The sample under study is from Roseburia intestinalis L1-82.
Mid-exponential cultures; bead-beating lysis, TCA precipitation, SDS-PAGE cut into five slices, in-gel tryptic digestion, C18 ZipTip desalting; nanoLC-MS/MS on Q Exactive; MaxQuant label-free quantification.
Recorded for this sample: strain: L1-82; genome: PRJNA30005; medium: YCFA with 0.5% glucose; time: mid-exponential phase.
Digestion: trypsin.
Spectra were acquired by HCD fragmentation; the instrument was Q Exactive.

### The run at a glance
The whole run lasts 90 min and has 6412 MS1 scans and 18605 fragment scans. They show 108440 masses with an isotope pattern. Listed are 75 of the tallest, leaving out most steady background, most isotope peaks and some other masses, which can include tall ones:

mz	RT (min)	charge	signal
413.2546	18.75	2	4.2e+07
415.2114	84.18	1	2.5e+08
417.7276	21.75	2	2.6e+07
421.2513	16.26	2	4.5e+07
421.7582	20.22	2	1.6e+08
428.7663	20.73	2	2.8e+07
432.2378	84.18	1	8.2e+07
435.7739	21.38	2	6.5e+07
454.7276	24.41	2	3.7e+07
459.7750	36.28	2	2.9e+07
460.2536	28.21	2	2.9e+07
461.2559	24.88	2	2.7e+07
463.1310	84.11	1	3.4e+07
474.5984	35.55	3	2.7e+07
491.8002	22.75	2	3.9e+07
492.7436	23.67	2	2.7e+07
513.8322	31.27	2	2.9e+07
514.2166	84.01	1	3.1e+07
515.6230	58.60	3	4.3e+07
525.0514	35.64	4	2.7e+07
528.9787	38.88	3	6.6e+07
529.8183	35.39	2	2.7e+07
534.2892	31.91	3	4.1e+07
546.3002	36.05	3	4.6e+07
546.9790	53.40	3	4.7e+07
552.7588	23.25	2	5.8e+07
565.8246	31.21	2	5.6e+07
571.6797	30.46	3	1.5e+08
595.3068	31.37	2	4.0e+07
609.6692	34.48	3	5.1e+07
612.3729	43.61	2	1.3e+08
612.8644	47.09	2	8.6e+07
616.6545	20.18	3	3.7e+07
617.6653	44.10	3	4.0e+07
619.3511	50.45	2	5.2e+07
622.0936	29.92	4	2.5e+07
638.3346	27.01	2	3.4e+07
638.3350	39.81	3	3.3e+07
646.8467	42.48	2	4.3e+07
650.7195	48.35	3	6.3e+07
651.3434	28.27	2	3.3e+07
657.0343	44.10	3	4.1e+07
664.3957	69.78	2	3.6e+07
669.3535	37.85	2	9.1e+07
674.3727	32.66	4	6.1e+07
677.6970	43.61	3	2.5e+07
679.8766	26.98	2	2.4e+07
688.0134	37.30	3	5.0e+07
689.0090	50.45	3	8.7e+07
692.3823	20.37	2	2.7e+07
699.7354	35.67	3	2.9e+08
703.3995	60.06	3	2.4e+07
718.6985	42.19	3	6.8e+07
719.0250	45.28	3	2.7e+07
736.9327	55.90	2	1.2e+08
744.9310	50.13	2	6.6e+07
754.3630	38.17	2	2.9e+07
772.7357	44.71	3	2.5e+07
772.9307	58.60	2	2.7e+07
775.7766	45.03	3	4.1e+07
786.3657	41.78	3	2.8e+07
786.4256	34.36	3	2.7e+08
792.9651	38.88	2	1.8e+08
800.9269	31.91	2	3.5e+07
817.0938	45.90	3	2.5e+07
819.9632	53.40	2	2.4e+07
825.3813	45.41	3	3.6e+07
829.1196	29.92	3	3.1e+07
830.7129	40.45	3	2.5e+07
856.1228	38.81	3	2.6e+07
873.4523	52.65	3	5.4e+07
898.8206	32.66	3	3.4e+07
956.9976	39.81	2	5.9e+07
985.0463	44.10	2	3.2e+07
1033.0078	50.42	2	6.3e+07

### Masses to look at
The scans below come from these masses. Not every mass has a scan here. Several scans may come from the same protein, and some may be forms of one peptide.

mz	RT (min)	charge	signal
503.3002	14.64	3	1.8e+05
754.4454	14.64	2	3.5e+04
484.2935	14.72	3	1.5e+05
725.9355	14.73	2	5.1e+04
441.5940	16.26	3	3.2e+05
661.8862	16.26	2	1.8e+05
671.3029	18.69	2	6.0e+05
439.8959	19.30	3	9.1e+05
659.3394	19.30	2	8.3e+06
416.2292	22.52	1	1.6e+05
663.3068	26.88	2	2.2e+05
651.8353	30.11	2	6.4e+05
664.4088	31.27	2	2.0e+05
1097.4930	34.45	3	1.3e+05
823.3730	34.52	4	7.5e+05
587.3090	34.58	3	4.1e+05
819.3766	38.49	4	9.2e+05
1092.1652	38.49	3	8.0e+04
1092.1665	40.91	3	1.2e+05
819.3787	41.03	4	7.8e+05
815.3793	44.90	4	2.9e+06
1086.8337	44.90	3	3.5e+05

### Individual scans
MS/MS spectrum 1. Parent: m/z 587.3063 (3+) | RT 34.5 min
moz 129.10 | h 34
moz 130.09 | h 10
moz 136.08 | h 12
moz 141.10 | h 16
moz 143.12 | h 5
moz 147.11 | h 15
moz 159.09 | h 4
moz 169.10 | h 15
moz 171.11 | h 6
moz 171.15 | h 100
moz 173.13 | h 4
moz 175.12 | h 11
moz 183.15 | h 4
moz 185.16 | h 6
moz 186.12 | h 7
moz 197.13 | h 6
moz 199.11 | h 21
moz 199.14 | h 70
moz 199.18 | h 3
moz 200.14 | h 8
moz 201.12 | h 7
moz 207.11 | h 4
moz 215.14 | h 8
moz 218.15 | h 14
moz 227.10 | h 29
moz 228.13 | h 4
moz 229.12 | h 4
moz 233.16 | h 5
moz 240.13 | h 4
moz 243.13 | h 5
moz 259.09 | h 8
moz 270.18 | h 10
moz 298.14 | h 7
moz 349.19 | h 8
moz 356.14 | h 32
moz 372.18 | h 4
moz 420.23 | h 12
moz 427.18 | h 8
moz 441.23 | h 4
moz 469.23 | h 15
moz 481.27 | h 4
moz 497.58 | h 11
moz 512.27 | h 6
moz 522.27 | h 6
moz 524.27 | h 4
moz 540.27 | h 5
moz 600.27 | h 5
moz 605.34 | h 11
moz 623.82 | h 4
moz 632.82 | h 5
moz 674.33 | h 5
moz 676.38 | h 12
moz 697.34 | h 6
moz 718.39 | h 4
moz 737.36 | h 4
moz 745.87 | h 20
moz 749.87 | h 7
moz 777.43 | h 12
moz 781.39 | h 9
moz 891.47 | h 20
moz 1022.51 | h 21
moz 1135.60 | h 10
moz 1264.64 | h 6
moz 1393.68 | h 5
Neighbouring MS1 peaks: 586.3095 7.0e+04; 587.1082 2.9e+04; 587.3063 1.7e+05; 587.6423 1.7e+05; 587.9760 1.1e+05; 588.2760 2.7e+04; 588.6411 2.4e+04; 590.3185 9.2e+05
Fragment annotation: 147.11 -> y1; 218.15 -> y2; 349.19 -> y3; 420.23 -> y4; 605.34 -> y5; 676.38 -> y6; 777.43 -> y7; 891.47 -> y8; 1022.51 -> y9; 1135.60 -> y10; 1264.64 -> y11; 632.82 -> y11^2; 1393.68 -> y12; 697.34 -> y12^2; 745.87 -> y13^2; 497.58 -> y13^3; 781.39 -> y14^2; 199.14 -> b2; 270.18 -> b3; 129.10 -> y1-H2O; 130.09 -> y1-NH3; 200.14 -> y2-H2O; 201.12 -> y2-NH3; 623.82 -> y11-H2O^2; 737.36 -> y13-NH3^2; 171.15 -> a2; 141.10 -> AP-CO internal; 143.12 -> VA-CO internal; 169.10 -> AP internal; 171.11 -> VA internal; 199.11 -> PE-CO internal; 215.14 -> EL-CO internal; 227.10 -> PE internal; 243.13 -> EL internal; 259.09 -> EE internal; 298.14 -> APE internal; 356.14 -> PEE internal; 372.18 -> EEL internal; 427.18 -> APEE internal; 469.23 -> PEEL internal; 600.27 -> PEELM internal
Call: VVAPEELMNTAK(cam)AMAK (confidence 90%)

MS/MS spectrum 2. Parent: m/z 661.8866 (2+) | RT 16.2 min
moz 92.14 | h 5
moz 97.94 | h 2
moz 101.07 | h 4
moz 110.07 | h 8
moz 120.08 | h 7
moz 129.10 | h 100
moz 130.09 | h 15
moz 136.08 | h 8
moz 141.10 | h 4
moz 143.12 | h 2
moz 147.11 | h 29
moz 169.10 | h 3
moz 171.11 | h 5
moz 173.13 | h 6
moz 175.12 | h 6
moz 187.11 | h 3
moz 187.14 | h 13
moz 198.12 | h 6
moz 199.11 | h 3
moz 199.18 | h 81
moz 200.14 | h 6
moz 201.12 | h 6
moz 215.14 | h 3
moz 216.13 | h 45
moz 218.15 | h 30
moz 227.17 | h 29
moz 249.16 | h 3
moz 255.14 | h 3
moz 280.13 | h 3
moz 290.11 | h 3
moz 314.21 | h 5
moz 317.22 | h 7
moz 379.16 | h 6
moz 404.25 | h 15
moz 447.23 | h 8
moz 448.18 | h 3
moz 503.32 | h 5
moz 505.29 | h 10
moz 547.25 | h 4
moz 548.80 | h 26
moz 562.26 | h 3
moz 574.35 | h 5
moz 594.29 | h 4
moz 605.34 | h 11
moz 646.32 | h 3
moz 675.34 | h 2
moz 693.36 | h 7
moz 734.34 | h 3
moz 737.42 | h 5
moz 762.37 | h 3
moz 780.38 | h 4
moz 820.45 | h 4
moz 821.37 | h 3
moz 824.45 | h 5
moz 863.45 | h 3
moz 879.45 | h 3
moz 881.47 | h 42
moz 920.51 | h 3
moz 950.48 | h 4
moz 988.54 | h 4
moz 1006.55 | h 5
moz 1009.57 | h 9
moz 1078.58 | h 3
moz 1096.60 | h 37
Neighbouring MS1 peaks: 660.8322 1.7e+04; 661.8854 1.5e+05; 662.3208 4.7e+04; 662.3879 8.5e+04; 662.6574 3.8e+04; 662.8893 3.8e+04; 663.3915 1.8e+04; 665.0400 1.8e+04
Fragment annotation: 147.11 -> y1; 218.15 -> y2; 317.22 -> y3; 404.25 -> y4; 503.32 -> y5; 574.35 -> y6; 737.42 -> y7; 824.45 -> y8; 881.47 -> y9; 1009.57 -> y10; 505.29 -> y10^2; 1096.60 -> y11; 548.80 -> y11^2; 605.34 -> y12^2; 227.17 -> b2; 314.21 -> b3; 820.45 -> b8; 1006.55 -> b10; 129.10 -> y1-H2O; 130.09 -> y1-NH3; 200.14 -> y2-H2O; 201.12 -> y2-NH3; 863.45 -> y9-H2O; 1078.58 -> y11-H2O; 988.54 -> b10-H2O; 199.18 -> a2; 143.12 -> AV-CO internal; 169.10 -> VS-H2O internal; 171.11 -> AV internal; 187.11 -> VS internal; 198.12 -> SK-H2O internal; 216.13 -> SK internal; 379.16 -> GSYA internal; 136.08 -> immonium Y
Call: IISKGSYAVSVAK (confidence 99%)

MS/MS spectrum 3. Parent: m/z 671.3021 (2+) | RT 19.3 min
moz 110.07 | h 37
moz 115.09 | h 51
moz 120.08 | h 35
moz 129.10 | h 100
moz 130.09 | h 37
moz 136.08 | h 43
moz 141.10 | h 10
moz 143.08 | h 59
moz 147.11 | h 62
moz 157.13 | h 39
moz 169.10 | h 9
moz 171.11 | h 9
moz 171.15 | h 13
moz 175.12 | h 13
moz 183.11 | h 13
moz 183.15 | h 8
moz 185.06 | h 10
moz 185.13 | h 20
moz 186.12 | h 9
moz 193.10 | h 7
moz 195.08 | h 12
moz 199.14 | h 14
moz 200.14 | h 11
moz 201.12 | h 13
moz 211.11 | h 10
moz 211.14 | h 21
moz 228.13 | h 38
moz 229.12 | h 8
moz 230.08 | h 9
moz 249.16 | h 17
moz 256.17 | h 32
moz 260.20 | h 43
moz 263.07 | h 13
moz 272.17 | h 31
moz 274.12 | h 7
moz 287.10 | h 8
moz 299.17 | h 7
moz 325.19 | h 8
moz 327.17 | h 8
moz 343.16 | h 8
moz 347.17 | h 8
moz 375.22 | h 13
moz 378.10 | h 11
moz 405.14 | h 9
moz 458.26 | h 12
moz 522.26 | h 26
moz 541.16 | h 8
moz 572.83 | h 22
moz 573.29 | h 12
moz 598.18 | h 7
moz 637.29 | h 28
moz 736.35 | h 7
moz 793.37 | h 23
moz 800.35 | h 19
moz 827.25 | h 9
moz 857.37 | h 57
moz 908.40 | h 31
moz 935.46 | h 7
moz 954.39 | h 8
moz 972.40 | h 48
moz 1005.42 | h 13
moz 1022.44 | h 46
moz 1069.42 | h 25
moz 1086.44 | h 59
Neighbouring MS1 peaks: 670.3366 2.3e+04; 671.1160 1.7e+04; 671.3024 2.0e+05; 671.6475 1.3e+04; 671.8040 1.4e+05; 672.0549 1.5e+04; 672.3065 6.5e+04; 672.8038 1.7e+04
Fragment annotation: 147.11 -> y1; 260.20 -> y2; 375.22 -> y3; 522.26 -> y4; 637.29 -> y5; 800.35 -> y6; 857.37 -> y7; 972.40 -> y8; 1086.44 -> y9; 143.08 -> b2; 256.17 -> b3; 129.10 -> y1-H2O; 130.09 -> y1-NH3; 458.26 -> y4-CH4SO; 573.29 -> y5-CH4SO; 736.35 -> y6-CH4SO; 793.37 -> y7-CH4SO; 908.40 -> y8-CH4SO; 954.39 -> y8-H2O; 1022.44 -> y9-CH4SO; 1069.42 -> y9-NH3; 115.09 -> a2; 157.13 -> AI-CO internal; 185.13 -> AI internal; 200.14 -> IN-CO internal; 201.12 -> DI-CO internal; 228.13 -> IN internal; 229.12 -> DI internal; 230.08 -> NN(deam) internal; 263.07 -> DM(ox) internal; 287.10 -> NN(deam)G internal; 299.17 -> AIN internal; 343.16 -> INN(deam) internal; 378.10 -> DM(ox)D internal; 541.16 -> YDM(ox)D internal; 136.08 -> immonium Y
Call: AAINN(deam)GYDM(ox)DIK (confidence 99%)

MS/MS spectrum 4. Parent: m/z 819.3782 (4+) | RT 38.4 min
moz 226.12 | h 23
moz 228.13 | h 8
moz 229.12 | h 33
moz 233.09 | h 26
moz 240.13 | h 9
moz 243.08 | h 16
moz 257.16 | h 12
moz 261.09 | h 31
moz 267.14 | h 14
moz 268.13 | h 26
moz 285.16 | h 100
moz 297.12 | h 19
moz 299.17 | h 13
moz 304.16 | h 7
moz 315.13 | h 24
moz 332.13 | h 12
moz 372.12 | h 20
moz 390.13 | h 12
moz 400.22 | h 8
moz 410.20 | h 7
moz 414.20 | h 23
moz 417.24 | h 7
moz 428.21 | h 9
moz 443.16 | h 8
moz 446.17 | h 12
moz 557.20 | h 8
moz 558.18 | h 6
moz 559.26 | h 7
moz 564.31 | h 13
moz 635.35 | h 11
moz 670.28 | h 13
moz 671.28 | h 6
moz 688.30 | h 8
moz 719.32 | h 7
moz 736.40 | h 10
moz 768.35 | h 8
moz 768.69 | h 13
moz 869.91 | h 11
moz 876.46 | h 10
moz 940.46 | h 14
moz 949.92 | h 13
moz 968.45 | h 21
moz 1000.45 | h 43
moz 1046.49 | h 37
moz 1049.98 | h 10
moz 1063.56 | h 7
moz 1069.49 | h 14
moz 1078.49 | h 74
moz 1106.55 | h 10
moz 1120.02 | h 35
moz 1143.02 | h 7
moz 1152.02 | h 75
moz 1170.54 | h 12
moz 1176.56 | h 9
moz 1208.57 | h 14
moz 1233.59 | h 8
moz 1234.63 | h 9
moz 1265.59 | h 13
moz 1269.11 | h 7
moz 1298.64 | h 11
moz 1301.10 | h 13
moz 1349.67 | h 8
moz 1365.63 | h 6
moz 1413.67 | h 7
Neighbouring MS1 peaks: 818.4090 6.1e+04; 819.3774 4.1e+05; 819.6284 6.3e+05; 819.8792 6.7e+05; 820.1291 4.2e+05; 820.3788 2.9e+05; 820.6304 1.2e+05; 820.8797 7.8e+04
Fragment annotation: 304.16 -> y2; 417.24 -> y3; 564.31 -> y4; 635.35 -> y5; 736.40 -> y6; 940.46 -> y8; 1069.49 -> y9; 1170.54 -> y10; 1298.64 -> y11; 1413.67 -> y12; 869.91 -> y15^2; 949.92 -> y16^2; 1000.45 -> y17^2; 1049.98 -> y18^2; 1078.49 -> y19^2; 719.32 -> y19^3; 1152.02 -> y20^2; 768.35 -> y20^3; 1208.57 -> y21^2; 1265.59 -> y22^2; 1301.10 -> y23^2; 1365.63 -> y24^2; 285.16 -> b3; 414.20 -> b4; 400.22 -> y3-NH3; 876.46 -> y8-CH4SO; 1106.55 -> y10-CH4SO; 1234.63 -> y11-CH4SO; 1349.67 -> y12-CH4SO; 968.45 -> y17-CH4SO^2; 1046.49 -> y19-CH4SO^2; 1120.02 -> y20-CH4SO^2; 1143.02 -> y20-H2O^2; 1233.59 -> y22-CH4SO^2; 1269.11 -> y23-CH4SO^2; 267.14 -> b3-H2O; 268.13 -> b3-NH3; 257.16 -> a3; 228.13 -> NL internal; 229.12 -> VE internal; 233.09 -> EM-CO internal; 243.08 -> EM-H2O internal; 261.09 -> EM internal; 297.12 -> EAN-H2O internal; 299.17 -> ANL internal; 315.13 -> EAN internal; 332.13 -> MEA internal; 372.12 -> EME-H2O internal; 390.13 -> EME internal; 428.21 -> EANL internal; 446.17 -> MEAN internal; 768.69 -> y20^3 M+1
Call: NAVEMEANLFGVTC(cam)STHDKTEGM(ox)TAFLER (confidence 99%)

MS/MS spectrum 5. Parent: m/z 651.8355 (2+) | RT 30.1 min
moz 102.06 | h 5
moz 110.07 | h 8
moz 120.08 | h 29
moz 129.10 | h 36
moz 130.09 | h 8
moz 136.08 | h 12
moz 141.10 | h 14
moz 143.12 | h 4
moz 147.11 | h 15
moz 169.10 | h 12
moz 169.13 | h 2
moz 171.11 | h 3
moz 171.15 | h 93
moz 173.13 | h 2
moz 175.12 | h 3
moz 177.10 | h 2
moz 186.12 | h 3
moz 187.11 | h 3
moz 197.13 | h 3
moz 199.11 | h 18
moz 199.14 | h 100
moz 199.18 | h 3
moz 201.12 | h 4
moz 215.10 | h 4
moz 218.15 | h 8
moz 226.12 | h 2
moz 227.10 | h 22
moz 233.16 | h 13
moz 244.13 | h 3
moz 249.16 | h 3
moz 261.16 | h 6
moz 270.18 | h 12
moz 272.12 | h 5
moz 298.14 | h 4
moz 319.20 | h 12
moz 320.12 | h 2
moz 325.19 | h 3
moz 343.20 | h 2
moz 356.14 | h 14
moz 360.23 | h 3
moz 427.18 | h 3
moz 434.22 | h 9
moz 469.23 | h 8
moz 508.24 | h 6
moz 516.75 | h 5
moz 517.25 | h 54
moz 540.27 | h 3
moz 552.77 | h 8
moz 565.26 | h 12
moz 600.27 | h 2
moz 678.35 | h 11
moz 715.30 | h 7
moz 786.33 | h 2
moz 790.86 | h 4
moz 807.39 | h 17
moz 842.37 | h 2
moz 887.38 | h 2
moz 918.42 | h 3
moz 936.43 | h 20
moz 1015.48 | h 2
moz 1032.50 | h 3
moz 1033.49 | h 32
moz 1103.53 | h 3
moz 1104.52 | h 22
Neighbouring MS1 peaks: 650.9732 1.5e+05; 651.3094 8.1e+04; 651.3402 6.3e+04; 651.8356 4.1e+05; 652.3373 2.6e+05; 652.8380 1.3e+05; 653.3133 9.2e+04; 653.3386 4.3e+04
Against scan 1, the neutral mass is about 457.24 Da lighter. The peaks in common include that scan's b2, b3, y1 and y2. Moved by the same mass: scan 1's y8 to 434.22 (y4 here), y9 to 565.26 (y5 here), y10 to 678.35 (y6 here), y11 to 807.39 (y7 here), y12 to 936.43 (y8 here).
Fragment annotation: 147.11 -> y1; 218.15 -> y2; 319.20 -> y3; 434.22 -> y4; 565.26 -> y5; 678.35 -> y6; 807.39 -> y7; 936.43 -> y8; 1033.49 -> y9; 517.25 -> y9^2; 1104.52 -> y10; 552.77 -> y10^2; 199.14 -> b2; 270.18 -> b3; 129.10 -> y1-H2O; 130.09 -> y1-NH3; 201.12 -> y2-NH3; 918.42 -> y8-H2O; 1015.48 -> y9-H2O; 508.24 -> y9-H2O^2; 171.15 -> a2; 141.10 -> AP-CO internal; 143.12 -> VA-CO internal; 169.10 -> AP internal; 171.11 -> VA internal; 199.11 -> PE-CO internal; 227.10 -> PE internal; 298.14 -> APE internal; 356.14 -> PEE internal; 427.18 -> APEE internal; 469.23 -> PEEL internal; 600.27 -> PEELM internal; 715.30 -> PEELMN(deam) internal; 102.06 -> immonium E
Call: VVAPEELMN(deam)TAK (confidence 99%)

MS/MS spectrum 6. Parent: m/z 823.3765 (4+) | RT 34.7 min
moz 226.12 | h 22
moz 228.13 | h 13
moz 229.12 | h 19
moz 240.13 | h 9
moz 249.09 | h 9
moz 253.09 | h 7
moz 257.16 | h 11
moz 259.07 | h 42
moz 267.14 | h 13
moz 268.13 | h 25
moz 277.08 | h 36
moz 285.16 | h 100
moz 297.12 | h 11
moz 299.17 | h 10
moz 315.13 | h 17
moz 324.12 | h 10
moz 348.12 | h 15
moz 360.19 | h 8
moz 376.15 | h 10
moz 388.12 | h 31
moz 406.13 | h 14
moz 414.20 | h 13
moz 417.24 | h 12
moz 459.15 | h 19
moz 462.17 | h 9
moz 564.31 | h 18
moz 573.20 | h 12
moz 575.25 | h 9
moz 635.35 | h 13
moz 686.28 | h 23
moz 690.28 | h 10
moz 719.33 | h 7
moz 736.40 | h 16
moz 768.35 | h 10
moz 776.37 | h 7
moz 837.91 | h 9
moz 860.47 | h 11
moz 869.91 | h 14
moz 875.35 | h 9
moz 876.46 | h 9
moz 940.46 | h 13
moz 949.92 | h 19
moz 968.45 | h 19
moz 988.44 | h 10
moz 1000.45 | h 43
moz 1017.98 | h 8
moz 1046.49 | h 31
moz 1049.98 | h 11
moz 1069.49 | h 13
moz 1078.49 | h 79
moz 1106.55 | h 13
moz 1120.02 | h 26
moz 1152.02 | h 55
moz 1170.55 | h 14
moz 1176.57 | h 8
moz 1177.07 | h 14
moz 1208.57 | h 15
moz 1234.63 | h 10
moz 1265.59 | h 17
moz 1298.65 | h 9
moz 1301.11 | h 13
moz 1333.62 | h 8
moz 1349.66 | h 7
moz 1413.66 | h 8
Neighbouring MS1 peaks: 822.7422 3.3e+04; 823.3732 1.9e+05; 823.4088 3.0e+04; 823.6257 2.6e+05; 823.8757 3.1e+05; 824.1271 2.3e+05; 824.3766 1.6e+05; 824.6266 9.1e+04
Against scan 4, this peptide measures about 15.99 Da heavier. Recurring here: scan 4's y18^2, y19^2, y19^3, y20^2, y20^3, y21^2, y22^2 and y23^2.
Fragment annotation: 417.24 -> y3; 564.31 -> y4; 635.35 -> y5; 736.40 -> y6; 940.46 -> y8; 1069.49 -> y9; 1170.55 -> y10; 1298.65 -> y11; 1413.66 -> y12; 869.91 -> y15^2; 949.92 -> y16^2; 1000.45 -> y17^2; 1049.98 -> y18^2; 1078.49 -> y19^2; 719.33 -> y19^3; 1152.02 -> y20^2; 768.35 -> y20^3; 1208.57 -> y21^2; 1265.59 -> y22^2; 1301.11 -> y23^2; 285.16 -> b3; 414.20 -> b4; 690.28 -> b6; 875.35 -> b8; 988.44 -> b9; 360.19 -> y6-NH3^2; 876.46 -> y8-CH4SO; 1106.55 -> y10-CH4SO; 1349.66 -> y12-CH4SO; 837.91 -> y15-CH4SO^2; 968.45 -> y17-CH4SO^2; 1017.98 -> y18-CH4SO^2; 1046.49 -> y19-CH4SO^2; 1120.02 -> y20-CH4SO^2; 1176.57 -> y21-CH4SO^2; 267.14 -> b3-H2O; 268.13 -> b3-NH3; 257.16 -> a3; 228.13 -> NL internal; 229.12 -> VE internal; 249.09 -> M(ox)T internal; 253.09 -> HD internal; 259.07 -> EM(ox)-H2O internal; 277.08 -> EM(ox) internal; 297.12 -> EAN-H2O internal; 299.17 -> ANL internal; 315.13 -> EAN internal; 348.12 -> M(ox)EA internal; 376.15 -> VEM(ox) internal; 388.12 -> EM(ox)E-H2O internal; 406.13 -> EM(ox)E internal; 462.17 -> M(ox)EAN internal; 1177.07 -> y21-CH4SO^2 M+1
Call: NAVEM(ox)EANLFGVTC(cam)STHDKTEGM(ox)TAFLER (confidence 99%)

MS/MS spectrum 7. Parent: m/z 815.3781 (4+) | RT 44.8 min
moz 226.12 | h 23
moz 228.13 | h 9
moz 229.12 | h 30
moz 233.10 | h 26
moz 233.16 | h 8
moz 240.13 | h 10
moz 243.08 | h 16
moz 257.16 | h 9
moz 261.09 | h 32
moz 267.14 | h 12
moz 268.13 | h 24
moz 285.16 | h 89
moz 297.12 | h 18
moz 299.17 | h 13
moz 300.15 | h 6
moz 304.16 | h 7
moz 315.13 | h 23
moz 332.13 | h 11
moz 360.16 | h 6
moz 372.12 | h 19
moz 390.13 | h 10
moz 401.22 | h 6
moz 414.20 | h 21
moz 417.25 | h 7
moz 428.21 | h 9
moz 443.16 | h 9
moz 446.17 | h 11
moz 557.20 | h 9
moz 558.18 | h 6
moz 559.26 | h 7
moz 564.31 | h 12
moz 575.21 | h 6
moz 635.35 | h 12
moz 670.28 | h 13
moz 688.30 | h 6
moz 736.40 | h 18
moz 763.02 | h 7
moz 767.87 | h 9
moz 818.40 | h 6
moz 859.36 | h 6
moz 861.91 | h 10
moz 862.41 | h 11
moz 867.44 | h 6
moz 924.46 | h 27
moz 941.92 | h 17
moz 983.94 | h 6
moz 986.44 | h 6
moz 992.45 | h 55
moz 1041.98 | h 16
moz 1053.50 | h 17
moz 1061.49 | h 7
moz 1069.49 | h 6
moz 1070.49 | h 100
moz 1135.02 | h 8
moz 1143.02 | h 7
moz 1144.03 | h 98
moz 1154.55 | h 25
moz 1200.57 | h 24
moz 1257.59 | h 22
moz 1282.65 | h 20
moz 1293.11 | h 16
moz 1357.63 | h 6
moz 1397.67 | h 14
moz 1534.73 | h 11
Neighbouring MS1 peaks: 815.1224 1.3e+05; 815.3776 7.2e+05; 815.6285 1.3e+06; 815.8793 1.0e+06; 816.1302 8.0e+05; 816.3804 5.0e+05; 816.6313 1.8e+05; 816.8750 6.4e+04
Compared with scan 4, the neutral mass is about 16.00 Da lighter. Recurring here: scan 4's b3, b4, y2, y3, y4, y5 and y6. Shifted by that mass: that scan's y8 to 924.46, y9 to 1053.50, y10 to 1154.55, y11 to 1282.65, y12 to 1397.67.
Fragment annotation: 304.16 -> y2; 417.25 -> y3; 564.31 -> y4; 635.35 -> y5; 736.40 -> y6; 867.44 -> y7; 924.46 -> y8; 1053.50 -> y9; 1154.55 -> y10; 1282.65 -> y11; 1397.67 -> y12; 1534.73 -> y13; 767.87 -> y13^2; 818.40 -> y14^2; 861.91 -> y15^2; 941.92 -> y16^2; 992.45 -> y17^2; 1041.98 -> y18^2; 1070.49 -> y19^2; 1144.03 -> y20^2; 763.02 -> y20^3; 1200.57 -> y21^2; 1257.59 -> y22^2; 1293.11 -> y23^2; 862.41 -> y23^3; 1357.63 -> y24^2; 285.16 -> b3; 414.20 -> b4; 859.36 -> b8; 983.94 -> y17-NH3^2; 1061.49 -> y19-H2O^2; 1135.02 -> y20-H2O^2; 267.14 -> b3-H2O; 268.13 -> b3-NH3; 257.16 -> a3; 228.13 -> NL internal; 229.12 -> VE internal; 233.10 -> MT internal; 243.08 -> EM-H2O internal; 261.09 -> EM internal; 297.12 -> EAN-H2O internal; 299.17 -> ANL internal; 300.15 -> AVE internal; 315.13 -> EAN internal; 332.13 -> MEA internal; 360.16 -> VEM internal; 372.12 -> EME-H2O internal; 390.13 -> EME internal; 428.21 -> EANL internal; 446.17 -> MEAN internal
Call: NAVEMEANLFGVTC(cam)STHDKTEGMTAFLER (confidence 99%)

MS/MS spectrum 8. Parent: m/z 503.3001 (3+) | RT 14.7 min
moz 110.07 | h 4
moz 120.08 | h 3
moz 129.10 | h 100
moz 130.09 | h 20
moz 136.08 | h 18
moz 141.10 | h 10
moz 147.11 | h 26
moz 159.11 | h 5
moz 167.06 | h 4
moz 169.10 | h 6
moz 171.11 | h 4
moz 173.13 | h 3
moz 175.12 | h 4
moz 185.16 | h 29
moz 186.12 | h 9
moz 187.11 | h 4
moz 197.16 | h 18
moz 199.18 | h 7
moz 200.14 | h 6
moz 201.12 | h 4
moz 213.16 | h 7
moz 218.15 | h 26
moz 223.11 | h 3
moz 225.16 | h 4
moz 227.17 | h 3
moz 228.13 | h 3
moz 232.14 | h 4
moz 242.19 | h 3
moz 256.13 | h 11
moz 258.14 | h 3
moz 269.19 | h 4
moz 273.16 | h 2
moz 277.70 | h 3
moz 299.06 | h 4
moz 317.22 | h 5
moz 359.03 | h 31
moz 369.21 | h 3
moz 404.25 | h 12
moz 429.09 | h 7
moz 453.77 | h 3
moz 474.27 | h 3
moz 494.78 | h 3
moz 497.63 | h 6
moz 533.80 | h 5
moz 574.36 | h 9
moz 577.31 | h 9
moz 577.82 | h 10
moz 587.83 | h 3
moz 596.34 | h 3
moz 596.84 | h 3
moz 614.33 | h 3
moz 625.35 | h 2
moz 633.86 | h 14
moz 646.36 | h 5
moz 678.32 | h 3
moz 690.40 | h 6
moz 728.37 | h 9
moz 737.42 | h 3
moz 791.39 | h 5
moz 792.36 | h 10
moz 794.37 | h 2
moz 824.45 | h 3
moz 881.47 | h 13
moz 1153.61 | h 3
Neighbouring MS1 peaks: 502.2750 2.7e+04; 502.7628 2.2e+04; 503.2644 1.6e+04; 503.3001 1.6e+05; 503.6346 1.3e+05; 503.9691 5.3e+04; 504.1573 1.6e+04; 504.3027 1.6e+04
Relative to scan 2, this peptide measures about 185.12 Da heavier. Recurring here: that scan's y1, y2, y3, y4, y6, y7, y8 and y9.
Fragment annotation: 147.11 -> y1; 218.15 -> y2; 317.22 -> y3; 159.11 -> y3^2; 404.25 -> y4; 574.36 -> y6; 737.42 -> y7; 369.21 -> y7^2; 824.45 -> y8; 881.47 -> y9; 533.80 -> y10^2; 1153.61 -> y11; 577.31 -> y11^2; 633.86 -> y12^2; 690.40 -> y13^2; 242.19 -> b2; 596.34 -> b11^2; 129.10 -> y1-H2O; 130.09 -> y1-NH3; 200.14 -> y2-H2O; 201.12 -> y2-NH3; 225.16 -> b2-NH3; 494.78 -> b9-NH3^2; 497.63 -> prec-NH3^3; 258.14 -> AVS internal; 136.08 -> immonium Y; 577.82 -> y11^2 M+1; 596.84 -> b11^2 M+1
Call: KIISK(cam)GSYAVSVAK (confidence 90%)

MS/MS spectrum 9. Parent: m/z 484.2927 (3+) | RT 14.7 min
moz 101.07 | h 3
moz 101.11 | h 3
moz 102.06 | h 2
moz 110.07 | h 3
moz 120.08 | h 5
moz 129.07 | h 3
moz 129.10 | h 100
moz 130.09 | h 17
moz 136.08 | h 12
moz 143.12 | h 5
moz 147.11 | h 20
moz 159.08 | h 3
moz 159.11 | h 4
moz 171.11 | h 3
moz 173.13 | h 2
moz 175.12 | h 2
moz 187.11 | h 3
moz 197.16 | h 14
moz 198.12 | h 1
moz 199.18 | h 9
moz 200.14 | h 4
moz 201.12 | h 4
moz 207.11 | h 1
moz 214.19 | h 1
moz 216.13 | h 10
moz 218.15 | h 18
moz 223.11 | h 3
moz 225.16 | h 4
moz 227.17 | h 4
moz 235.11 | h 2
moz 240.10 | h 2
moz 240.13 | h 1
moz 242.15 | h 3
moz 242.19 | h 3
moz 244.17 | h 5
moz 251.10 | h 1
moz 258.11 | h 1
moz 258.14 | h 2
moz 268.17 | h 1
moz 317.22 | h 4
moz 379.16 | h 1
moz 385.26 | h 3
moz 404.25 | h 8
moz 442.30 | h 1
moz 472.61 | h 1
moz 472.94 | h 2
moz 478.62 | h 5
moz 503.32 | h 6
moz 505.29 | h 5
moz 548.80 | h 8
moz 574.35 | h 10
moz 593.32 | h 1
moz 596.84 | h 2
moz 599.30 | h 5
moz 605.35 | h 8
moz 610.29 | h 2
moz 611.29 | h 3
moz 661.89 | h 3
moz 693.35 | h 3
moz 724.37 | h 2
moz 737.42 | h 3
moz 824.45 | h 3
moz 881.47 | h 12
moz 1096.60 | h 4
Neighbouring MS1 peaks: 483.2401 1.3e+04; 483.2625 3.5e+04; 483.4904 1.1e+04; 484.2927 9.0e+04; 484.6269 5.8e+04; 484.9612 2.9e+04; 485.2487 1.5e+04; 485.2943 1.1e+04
Against scan 8, this peptide measures about 57.02 Da lighter. Recurring here: that scan's y2, y3, y3^2, y4, y6, y7, y8 and y9. Shifted by that mass, divided by the ion's charge: that scan's y10^2 to 505.29, y11 to 1096.60, y11^2 to 548.80, y12^2 to 605.35, y13^2 to 661.89.
Fragment annotation: 147.11 -> y1; 218.15 -> y2; 317.22 -> y3; 159.11 -> y3^2; 404.25 -> y4; 503.32 -> y5; 574.35 -> y6; 737.42 -> y7; 824.45 -> y8; 881.47 -> y9; 505.29 -> y10^2; 1096.60 -> y11; 548.80 -> y11^2; 605.35 -> y12^2; 661.89 -> y13^2; 242.19 -> b2; 442.30 -> b4; 129.10 -> y1-H2O; 130.09 -> y1-NH3; 200.14 -> y2-H2O; 201.12 -> y2-NH3; 225.16 -> b2-NH3; 101.11 -> a1; 214.19 -> a2; 478.62 -> prec-NH3^3; 143.12 -> AV-CO internal; 171.11 -> AV internal; 187.11 -> VS internal; 198.12 -> SK-H2O internal; 199.18 -> II-CO internal; 207.11 -> YA-CO internal; 216.13 -> SK internal; 223.11 -> SY-CO internal; 227.17 -> II internal; 235.11 -> YA internal; 240.13 -> AVS-H2O internal; 251.10 -> SY internal; 258.14 -> AVS internal; 379.16 -> GSYA internal; 136.08 -> immonium Y
Call: KIISKGSYAVSVAK (confidence 99%)

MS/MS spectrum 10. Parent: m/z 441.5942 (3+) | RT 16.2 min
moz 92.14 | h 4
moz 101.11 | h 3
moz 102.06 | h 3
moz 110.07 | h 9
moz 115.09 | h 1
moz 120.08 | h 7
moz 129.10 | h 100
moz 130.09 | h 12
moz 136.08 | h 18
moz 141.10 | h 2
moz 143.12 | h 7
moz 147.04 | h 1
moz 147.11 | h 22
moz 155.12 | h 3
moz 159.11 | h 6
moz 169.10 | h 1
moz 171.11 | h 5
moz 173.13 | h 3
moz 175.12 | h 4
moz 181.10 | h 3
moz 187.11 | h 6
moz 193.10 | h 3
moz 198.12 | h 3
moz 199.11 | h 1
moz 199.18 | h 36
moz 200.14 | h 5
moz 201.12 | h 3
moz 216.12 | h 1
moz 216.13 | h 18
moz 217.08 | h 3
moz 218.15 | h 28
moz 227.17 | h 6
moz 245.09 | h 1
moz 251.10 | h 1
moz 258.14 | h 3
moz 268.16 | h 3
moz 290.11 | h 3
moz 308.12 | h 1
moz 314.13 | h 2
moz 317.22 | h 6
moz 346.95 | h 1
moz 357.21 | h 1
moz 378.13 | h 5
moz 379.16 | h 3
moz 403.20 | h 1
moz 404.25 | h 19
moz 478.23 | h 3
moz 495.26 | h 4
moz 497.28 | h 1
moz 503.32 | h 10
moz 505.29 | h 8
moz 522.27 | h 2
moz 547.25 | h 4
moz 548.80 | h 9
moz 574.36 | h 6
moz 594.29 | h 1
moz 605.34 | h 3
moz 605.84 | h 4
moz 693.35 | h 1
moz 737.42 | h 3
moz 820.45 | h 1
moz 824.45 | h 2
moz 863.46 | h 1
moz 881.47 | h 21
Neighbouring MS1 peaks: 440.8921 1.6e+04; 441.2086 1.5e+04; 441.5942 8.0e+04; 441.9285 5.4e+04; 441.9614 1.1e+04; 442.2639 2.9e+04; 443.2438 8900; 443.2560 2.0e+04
Same neutral mass as scan 2, at another charge and at about the same time. Shared peaks include that scan's y5, y6, y7, y8, y9, y10^2, y11^2 and y12^2.
Fragment annotation: 147.11 -> y1; 218.15 -> y2; 317.22 -> y3; 159.11 -> y3^2; 404.25 -> y4; 503.32 -> y5; 574.36 -> y6; 737.42 -> y7; 824.45 -> y8; 881.47 -> y9; 505.29 -> y10^2; 548.80 -> y11^2; 605.34 -> y12^2; 227.17 -> b2; 820.45 -> b8; 129.10 -> y1-H2O; 130.09 -> y1-NH3; 200.14 -> y2-H2O; 201.12 -> y2-NH3; 863.46 -> y9-H2O; 199.18 -> a2; 143.12 -> AV-CO internal; 169.10 -> VS-H2O internal; 171.11 -> AV internal; 187.11 -> VS internal; 198.12 -> SK-H2O internal; 216.13 -> SK internal; 251.10 -> SY internal; 258.14 -> AVS internal; 290.11 -> GSY-H2O internal; 308.12 -> GSY internal; 357.21 -> AVSV internal; 379.16 -> GSYA internal; 101.11 -> immonium K; 136.08 -> immonium Y
Call: IISKGSYAVSVAK (confidence 99%)

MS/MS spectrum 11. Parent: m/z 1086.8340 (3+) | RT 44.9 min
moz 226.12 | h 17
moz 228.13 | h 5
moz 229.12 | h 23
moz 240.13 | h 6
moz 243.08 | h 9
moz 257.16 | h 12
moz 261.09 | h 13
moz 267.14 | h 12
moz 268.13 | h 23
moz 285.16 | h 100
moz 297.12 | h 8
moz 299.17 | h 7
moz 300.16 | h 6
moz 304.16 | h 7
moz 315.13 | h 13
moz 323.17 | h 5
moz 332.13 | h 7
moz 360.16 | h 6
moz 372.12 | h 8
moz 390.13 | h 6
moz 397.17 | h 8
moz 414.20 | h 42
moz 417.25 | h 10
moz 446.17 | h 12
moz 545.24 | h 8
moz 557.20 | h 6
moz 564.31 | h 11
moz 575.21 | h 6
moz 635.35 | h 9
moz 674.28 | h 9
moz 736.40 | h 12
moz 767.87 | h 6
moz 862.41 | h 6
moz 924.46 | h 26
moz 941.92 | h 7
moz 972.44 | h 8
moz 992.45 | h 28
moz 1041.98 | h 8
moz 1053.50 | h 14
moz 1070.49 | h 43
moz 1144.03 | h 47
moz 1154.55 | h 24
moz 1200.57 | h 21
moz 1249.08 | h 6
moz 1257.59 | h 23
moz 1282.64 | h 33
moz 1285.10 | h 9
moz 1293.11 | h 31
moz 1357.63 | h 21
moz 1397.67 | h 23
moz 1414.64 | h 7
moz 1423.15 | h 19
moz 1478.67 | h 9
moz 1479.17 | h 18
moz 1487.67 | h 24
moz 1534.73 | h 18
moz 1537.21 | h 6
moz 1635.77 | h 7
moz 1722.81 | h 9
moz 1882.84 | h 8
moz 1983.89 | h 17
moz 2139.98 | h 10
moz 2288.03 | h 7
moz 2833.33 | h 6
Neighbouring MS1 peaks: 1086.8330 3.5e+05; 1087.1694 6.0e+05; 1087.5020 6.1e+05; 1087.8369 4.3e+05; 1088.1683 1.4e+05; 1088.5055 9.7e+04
The same neutral mass as scan 7, at another charge and at about the same time. Shared peaks include scan 7's y17^2, y18^2, y19^2, y20^2, y21^2, y22^2, y23^2 and y24^2.
Fragment annotation: 304.16 -> y2; 417.25 -> y3; 564.31 -> y4; 635.35 -> y5; 736.40 -> y6; 924.46 -> y8; 1053.50 -> y9; 1154.55 -> y10; 1282.64 -> y11; 1397.67 -> y12; 1534.73 -> y13; 767.87 -> y13^2; 1635.77 -> y14; 1722.81 -> y15; 1882.84 -> y16; 941.92 -> y16^2; 1983.89 -> y17; 992.45 -> y17^2; 1041.98 -> y18^2; 2139.98 -> y19; 1070.49 -> y19^2; 1144.03 -> y20^2; 1200.57 -> y21^2; 1257.59 -> y22^2; 1293.11 -> y23^2; 1357.63 -> y24^2; 1423.15 -> y25^2; 1487.67 -> y26^2; 1537.21 -> y27^2; 285.16 -> b3; 414.20 -> b4; 545.24 -> b5; 674.28 -> b6; 972.44 -> b9; 1249.08 -> y22-NH3^2; 1414.64 -> y25-NH3^2; 1478.67 -> y26-H2O^2; 1479.17 -> y26-NH3^2; 267.14 -> b3-H2O; 268.13 -> b3-NH3; 397.17 -> b4-NH3; 257.16 -> a3; 228.13 -> NL internal; 229.12 -> VE internal; 243.08 -> EM-H2O internal; 261.09 -> EM internal; 297.12 -> EAN-H2O internal; 299.17 -> ANL internal; 300.16 -> AVE internal; 315.13 -> EAN internal; 332.13 -> MEA internal; 360.16 -> VEM internal; 372.12 -> EME-H2O internal; 390.13 -> EME internal; 446.17 -> MEAN internal
Call: NAVEMEANLFGVTC(cam)STHDKTEGMTAFLER (confidence 99%)

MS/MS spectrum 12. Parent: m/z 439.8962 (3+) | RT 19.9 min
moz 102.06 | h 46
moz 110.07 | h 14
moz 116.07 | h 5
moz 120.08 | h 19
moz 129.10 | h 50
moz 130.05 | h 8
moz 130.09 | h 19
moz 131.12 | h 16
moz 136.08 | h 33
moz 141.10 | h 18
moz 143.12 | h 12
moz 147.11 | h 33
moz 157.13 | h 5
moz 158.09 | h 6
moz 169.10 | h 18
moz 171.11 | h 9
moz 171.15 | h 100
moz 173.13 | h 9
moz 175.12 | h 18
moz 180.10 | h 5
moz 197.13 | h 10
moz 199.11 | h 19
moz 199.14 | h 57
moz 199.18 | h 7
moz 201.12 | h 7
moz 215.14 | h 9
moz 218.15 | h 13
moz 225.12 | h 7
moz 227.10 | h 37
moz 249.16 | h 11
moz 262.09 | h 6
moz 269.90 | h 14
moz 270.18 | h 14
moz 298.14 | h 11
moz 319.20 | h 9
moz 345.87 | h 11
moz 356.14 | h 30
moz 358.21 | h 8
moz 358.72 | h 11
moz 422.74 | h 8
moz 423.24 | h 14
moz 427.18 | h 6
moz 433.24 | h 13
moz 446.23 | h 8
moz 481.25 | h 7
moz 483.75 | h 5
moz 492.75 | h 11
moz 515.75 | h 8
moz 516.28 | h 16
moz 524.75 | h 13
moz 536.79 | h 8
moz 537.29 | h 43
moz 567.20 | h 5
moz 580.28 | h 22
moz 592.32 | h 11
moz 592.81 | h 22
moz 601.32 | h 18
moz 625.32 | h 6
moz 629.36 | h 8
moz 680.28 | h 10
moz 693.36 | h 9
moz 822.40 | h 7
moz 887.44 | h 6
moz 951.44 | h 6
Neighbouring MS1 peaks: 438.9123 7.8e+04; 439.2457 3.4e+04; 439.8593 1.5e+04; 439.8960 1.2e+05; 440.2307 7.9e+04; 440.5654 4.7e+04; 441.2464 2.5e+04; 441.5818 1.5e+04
Against scan 5, this peptide measures about 15.01 Da heavier. Shared peaks include that scan's b2, b3, y1, y2 and y3. Shifted by that mass, divided by the ion's charge: scan 5's y5 to 580.28, y6 to 693.36, y7 to 822.40, y8 to 951.44, y9^2 to 524.75.
Fragment annotation: 147.11 -> y1; 218.15 -> y2; 319.20 -> y3; 433.24 -> y4; 580.28 -> y5; 693.36 -> y6; 822.40 -> y7; 951.44 -> y8; 524.75 -> y9^2; 199.14 -> b2; 270.18 -> b3; 625.32 -> b6; 129.10 -> y1-H2O; 130.09 -> y1-NH3; 201.12 -> y2-NH3; 516.28 -> y5-CH4SO; 629.36 -> y6-CH4SO; 887.44 -> y8-CH4SO; 492.75 -> y9-CH4SO^2; 515.75 -> y9-H2O^2; 171.15 -> a2; 298.14 -> APE internal; 356.14 -> PEE internal; 427.18 -> APEE internal; 102.06 -> immonium E
Call: VVAPEELM(ox)NTAK (confidence 99%)

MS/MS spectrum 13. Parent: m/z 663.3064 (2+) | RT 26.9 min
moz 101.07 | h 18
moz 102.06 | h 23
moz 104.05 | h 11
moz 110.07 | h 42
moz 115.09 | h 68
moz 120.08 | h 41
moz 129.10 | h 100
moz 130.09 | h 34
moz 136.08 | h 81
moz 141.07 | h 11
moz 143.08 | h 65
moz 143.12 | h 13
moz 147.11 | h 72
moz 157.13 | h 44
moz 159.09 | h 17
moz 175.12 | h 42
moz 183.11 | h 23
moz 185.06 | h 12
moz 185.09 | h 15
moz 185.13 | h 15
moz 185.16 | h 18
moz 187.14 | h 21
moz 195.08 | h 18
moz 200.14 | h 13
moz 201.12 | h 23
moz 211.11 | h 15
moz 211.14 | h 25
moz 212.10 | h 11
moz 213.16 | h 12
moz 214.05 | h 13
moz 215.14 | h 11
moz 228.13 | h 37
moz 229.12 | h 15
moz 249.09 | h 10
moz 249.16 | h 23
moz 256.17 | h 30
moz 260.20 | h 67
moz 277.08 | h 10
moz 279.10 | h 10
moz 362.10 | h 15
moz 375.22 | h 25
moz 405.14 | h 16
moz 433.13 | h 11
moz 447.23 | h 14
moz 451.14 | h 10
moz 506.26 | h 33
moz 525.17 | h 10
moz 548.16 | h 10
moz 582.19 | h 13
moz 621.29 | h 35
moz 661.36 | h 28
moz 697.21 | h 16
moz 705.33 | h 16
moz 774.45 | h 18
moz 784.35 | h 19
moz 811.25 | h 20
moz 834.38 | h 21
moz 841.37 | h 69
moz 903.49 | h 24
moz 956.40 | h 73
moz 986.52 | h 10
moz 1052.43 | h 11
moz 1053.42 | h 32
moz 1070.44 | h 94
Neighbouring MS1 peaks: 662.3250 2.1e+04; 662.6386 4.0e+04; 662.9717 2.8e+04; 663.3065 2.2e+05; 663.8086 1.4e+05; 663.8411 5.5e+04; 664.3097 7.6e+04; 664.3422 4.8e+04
Against scan 3, the neutral mass is about 15.99 Da lighter. Shared peaks include scan 3's b2, b3, y1, y2 and y3. Shifted by that mass: that scan's y4 to 506.26, y5 to 621.29, y6 to 784.35, y7 to 841.37, y8 to 956.40.
Fragment annotation: 147.11 -> y1; 260.20 -> y2; 375.22 -> y3; 506.26 -> y4; 621.29 -> y5; 784.35 -> y6; 841.37 -> y7; 956.40 -> y8; 1070.44 -> y9; 143.08 -> b2; 256.17 -> b3; 129.10 -> y1-H2O; 130.09 -> y1-NH3; 1052.43 -> y9-H2O; 1053.42 -> y9-NH3; 115.09 -> a2; 157.13 -> AI-CO internal; 185.13 -> AI internal; 200.14 -> IN-CO internal; 201.12 -> DI-CO internal; 228.13 -> IN internal; 229.12 -> DI internal; 279.10 -> YD internal; 362.10 -> DMD internal; 451.14 -> N(deam)GYD internal; 525.17 -> YDMD internal; 104.05 -> immonium M; 136.08 -> immonium Y
Call: AAINN(deam)GYDMDIK (confidence 99%)

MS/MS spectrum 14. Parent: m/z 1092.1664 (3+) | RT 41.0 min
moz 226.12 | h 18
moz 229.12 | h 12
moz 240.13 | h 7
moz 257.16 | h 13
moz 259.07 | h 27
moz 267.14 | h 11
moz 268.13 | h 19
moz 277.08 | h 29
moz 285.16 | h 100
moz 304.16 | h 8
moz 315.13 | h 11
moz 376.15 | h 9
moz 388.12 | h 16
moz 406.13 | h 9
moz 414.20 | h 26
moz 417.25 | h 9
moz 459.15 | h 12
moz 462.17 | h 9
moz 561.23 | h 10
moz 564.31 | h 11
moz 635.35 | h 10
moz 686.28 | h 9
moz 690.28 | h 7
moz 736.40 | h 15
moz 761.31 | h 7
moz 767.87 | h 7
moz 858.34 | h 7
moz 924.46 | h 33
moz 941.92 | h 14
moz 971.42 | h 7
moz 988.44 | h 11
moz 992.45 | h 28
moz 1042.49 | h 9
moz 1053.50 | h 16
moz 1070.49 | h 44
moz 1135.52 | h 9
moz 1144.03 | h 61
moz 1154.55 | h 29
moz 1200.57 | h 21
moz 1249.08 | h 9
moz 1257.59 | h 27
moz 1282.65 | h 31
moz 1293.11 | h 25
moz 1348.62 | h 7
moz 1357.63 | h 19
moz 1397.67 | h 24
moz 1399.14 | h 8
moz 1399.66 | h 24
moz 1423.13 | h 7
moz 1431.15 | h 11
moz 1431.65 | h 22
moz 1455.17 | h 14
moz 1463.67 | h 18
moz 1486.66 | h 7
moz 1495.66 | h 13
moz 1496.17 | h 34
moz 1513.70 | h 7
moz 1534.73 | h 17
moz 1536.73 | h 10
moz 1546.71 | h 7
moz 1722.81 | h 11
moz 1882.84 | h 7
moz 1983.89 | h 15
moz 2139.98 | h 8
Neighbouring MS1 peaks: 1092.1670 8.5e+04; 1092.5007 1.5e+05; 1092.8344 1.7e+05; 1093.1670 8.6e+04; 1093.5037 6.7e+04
Same neutral mass as scan 4, in a different charge state, but 3 min later. A modification may sit on another residue here, which would move the fragments between the two sites. The peaks in common include that scan's b3, b4, y2, y3, y4, y5 and y6.
Fragment annotation: 304.16 -> y2; 417.25 -> y3; 564.31 -> y4; 635.35 -> y5; 736.40 -> y6; 924.46 -> y8; 1053.50 -> y9; 1154.55 -> y10; 1282.65 -> y11; 1397.67 -> y12; 1534.73 -> y13; 767.87 -> y13^2; 1722.81 -> y15; 1882.84 -> y16; 941.92 -> y16^2; 1983.89 -> y17; 992.45 -> y17^2; 2139.98 -> y19; 1070.49 -> y19^2; 1144.03 -> y20^2; 1200.57 -> y21^2; 1257.59 -> y22^2; 1293.11 -> y23^2; 1357.63 -> y24^2; 1431.15 -> y25^2; 1495.66 -> y26^2; 285.16 -> b3; 414.20 -> b4; 561.23 -> b5; 690.28 -> b6; 761.31 -> b7; 988.44 -> b9; 1249.08 -> y22-NH3^2; 1348.62 -> y24-H2O^2; 1463.67 -> y26-CH4SO^2; 1486.66 -> y26-H2O^2; 267.14 -> b3-H2O; 268.13 -> b3-NH3; 858.34 -> b8-NH3; 971.42 -> b9-NH3; 257.16 -> a3; 229.12 -> VE internal; 259.07 -> EM(ox)-H2O internal; 277.08 -> EM(ox) internal; 315.13 -> EAN internal; 376.15 -> VEM(ox) internal; 388.12 -> EM(ox)E-H2O internal; 406.13 -> EM(ox)E internal; 462.17 -> M(ox)EAN internal; 1431.65 -> y25^2 M+1; 1496.17 -> y26^2 M+1
Call: NAVEM(ox)EANLFGVTC(cam)STHDKTEGMTAFLER (confidence 99%)

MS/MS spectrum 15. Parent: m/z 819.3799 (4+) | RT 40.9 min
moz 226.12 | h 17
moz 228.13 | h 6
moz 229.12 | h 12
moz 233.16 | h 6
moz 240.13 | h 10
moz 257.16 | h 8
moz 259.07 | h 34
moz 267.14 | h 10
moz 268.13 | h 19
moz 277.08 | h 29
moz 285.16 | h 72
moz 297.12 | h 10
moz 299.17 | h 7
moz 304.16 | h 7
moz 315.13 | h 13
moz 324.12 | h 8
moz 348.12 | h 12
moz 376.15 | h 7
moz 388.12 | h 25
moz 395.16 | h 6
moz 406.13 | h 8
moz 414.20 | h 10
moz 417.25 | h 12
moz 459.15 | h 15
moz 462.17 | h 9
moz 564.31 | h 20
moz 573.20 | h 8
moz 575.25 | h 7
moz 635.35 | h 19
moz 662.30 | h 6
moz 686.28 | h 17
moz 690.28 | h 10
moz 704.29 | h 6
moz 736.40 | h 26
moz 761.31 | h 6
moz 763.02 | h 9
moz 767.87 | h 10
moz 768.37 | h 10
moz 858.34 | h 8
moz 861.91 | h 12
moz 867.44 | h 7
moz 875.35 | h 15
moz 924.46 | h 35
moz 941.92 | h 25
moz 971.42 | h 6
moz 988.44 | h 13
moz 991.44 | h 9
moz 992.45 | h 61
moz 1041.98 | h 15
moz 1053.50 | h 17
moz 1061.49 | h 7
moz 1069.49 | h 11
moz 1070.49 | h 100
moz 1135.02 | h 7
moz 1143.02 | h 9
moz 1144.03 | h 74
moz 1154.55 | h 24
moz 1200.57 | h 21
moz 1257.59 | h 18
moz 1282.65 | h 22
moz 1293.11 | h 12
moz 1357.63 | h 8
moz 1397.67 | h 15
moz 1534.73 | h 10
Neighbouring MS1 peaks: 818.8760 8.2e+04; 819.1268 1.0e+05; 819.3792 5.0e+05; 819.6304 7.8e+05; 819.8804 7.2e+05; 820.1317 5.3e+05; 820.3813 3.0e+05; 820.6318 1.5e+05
Same precursor as scan 4, but 2 min later. A modification may sit on another residue here, which would move the fragments between the two sites. The peaks in common include that scan's b3, b4, y2, y3, y4, y5 and y6.
Fragment annotation: 304.16 -> y2; 417.25 -> y3; 564.31 -> y4; 635.35 -> y5; 736.40 -> y6; 867.44 -> y7; 924.46 -> y8; 1053.50 -> y9; 1154.55 -> y10; 1282.65 -> y11; 1397.67 -> y12; 1534.73 -> y13; 767.87 -> y13^2; 861.91 -> y15^2; 941.92 -> y16^2; 992.45 -> y17^2; 1041.98 -> y18^2; 1070.49 -> y19^2; 1144.03 -> y20^2; 763.02 -> y20^3; 1200.57 -> y21^2; 1257.59 -> y22^2; 1293.11 -> y23^2; 1357.63 -> y24^2; 285.16 -> b3; 414.20 -> b4; 690.28 -> b6; 761.31 -> b7; 875.35 -> b8; 988.44 -> b9; 1061.49 -> y19-H2O^2; 1135.02 -> y20-H2O^2; 267.14 -> b3-H2O; 268.13 -> b3-NH3; 858.34 -> b8-NH3; 971.42 -> b9-NH3; 257.16 -> a3; 228.13 -> NL internal; 229.12 -> VE internal; 259.07 -> EM(ox)-H2O internal; 277.08 -> EM(ox) internal; 297.12 -> EAN-H2O internal; 299.17 -> ANL internal; 315.13 -> EAN internal; 348.12 -> M(ox)EA internal; 376.15 -> VEM(ox) internal; 388.12 -> EM(ox)E-H2O internal; 406.13 -> EM(ox)E internal; 462.17 -> M(ox)EAN internal; 768.37 -> y13^2 M+1
Call: NAVEM(ox)EANLFGVTC(cam)STHDKTEGMTAFLER (confidence 99%)

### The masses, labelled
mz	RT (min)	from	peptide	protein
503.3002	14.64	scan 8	KIISK(cam)GSYAVSVAK	crt
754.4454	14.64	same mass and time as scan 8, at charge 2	KIISK(cam)GSYAVSVAK	crt
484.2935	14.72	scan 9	KIISKGSYAVSVAK	crt
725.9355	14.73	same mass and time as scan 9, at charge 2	KIISKGSYAVSVAK	crt
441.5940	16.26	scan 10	IISKGSYAVSVAK	crt
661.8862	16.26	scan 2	IISKGSYAVSVAK	crt
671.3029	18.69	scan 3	AAINN(deam)GYDM(ox)DIK	crt
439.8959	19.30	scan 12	VVAPEELM(ox)NTAK	crt
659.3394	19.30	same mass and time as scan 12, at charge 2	VVAPEELM(ox)NTAK	crt
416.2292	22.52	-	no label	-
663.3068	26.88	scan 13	AAINN(deam)GYDMDIK	crt
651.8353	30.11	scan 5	VVAPEELMN(deam)TAK	crt
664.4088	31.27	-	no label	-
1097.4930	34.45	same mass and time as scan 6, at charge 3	NAVEM(ox)EANLFGVTC(cam)STHDKTEGM(ox)TAFLER	crt
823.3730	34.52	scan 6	NAVEM(ox)EANLFGVTC(cam)STHDKTEGM(ox)TAFLER	crt
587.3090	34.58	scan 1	VVAPEELMNTAK(cam)AMAK	crt
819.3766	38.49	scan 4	NAVEMEANLFGVTC(cam)STHDKTEGM(ox)TAFLER	crt
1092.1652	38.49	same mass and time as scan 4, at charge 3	NAVEMEANLFGVTC(cam)STHDKTEGM(ox)TAFLER	crt
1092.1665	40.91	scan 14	NAVEM(ox)EANLFGVTC(cam)STHDKTEGMTAFLER	crt
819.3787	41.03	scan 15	NAVEM(ox)EANLFGVTC(cam)STHDKTEGMTAFLER	crt
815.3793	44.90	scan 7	NAVEMEANLFGVTC(cam)STHDKTEGMTAFLER	crt
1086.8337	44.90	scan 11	NAVEMEANLFGVTC(cam)STHDKTEGMTAFLER	crt

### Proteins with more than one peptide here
- Scans 1, 2, 3, 4, 5, 6, 7, 8, 9, 10, 11, 12, 13, 14 and 15: 6 peptides of short-chain-enoyl-CoA hydratase (crt, C7G753). These scans cover residues 189-259 of its 267 residues.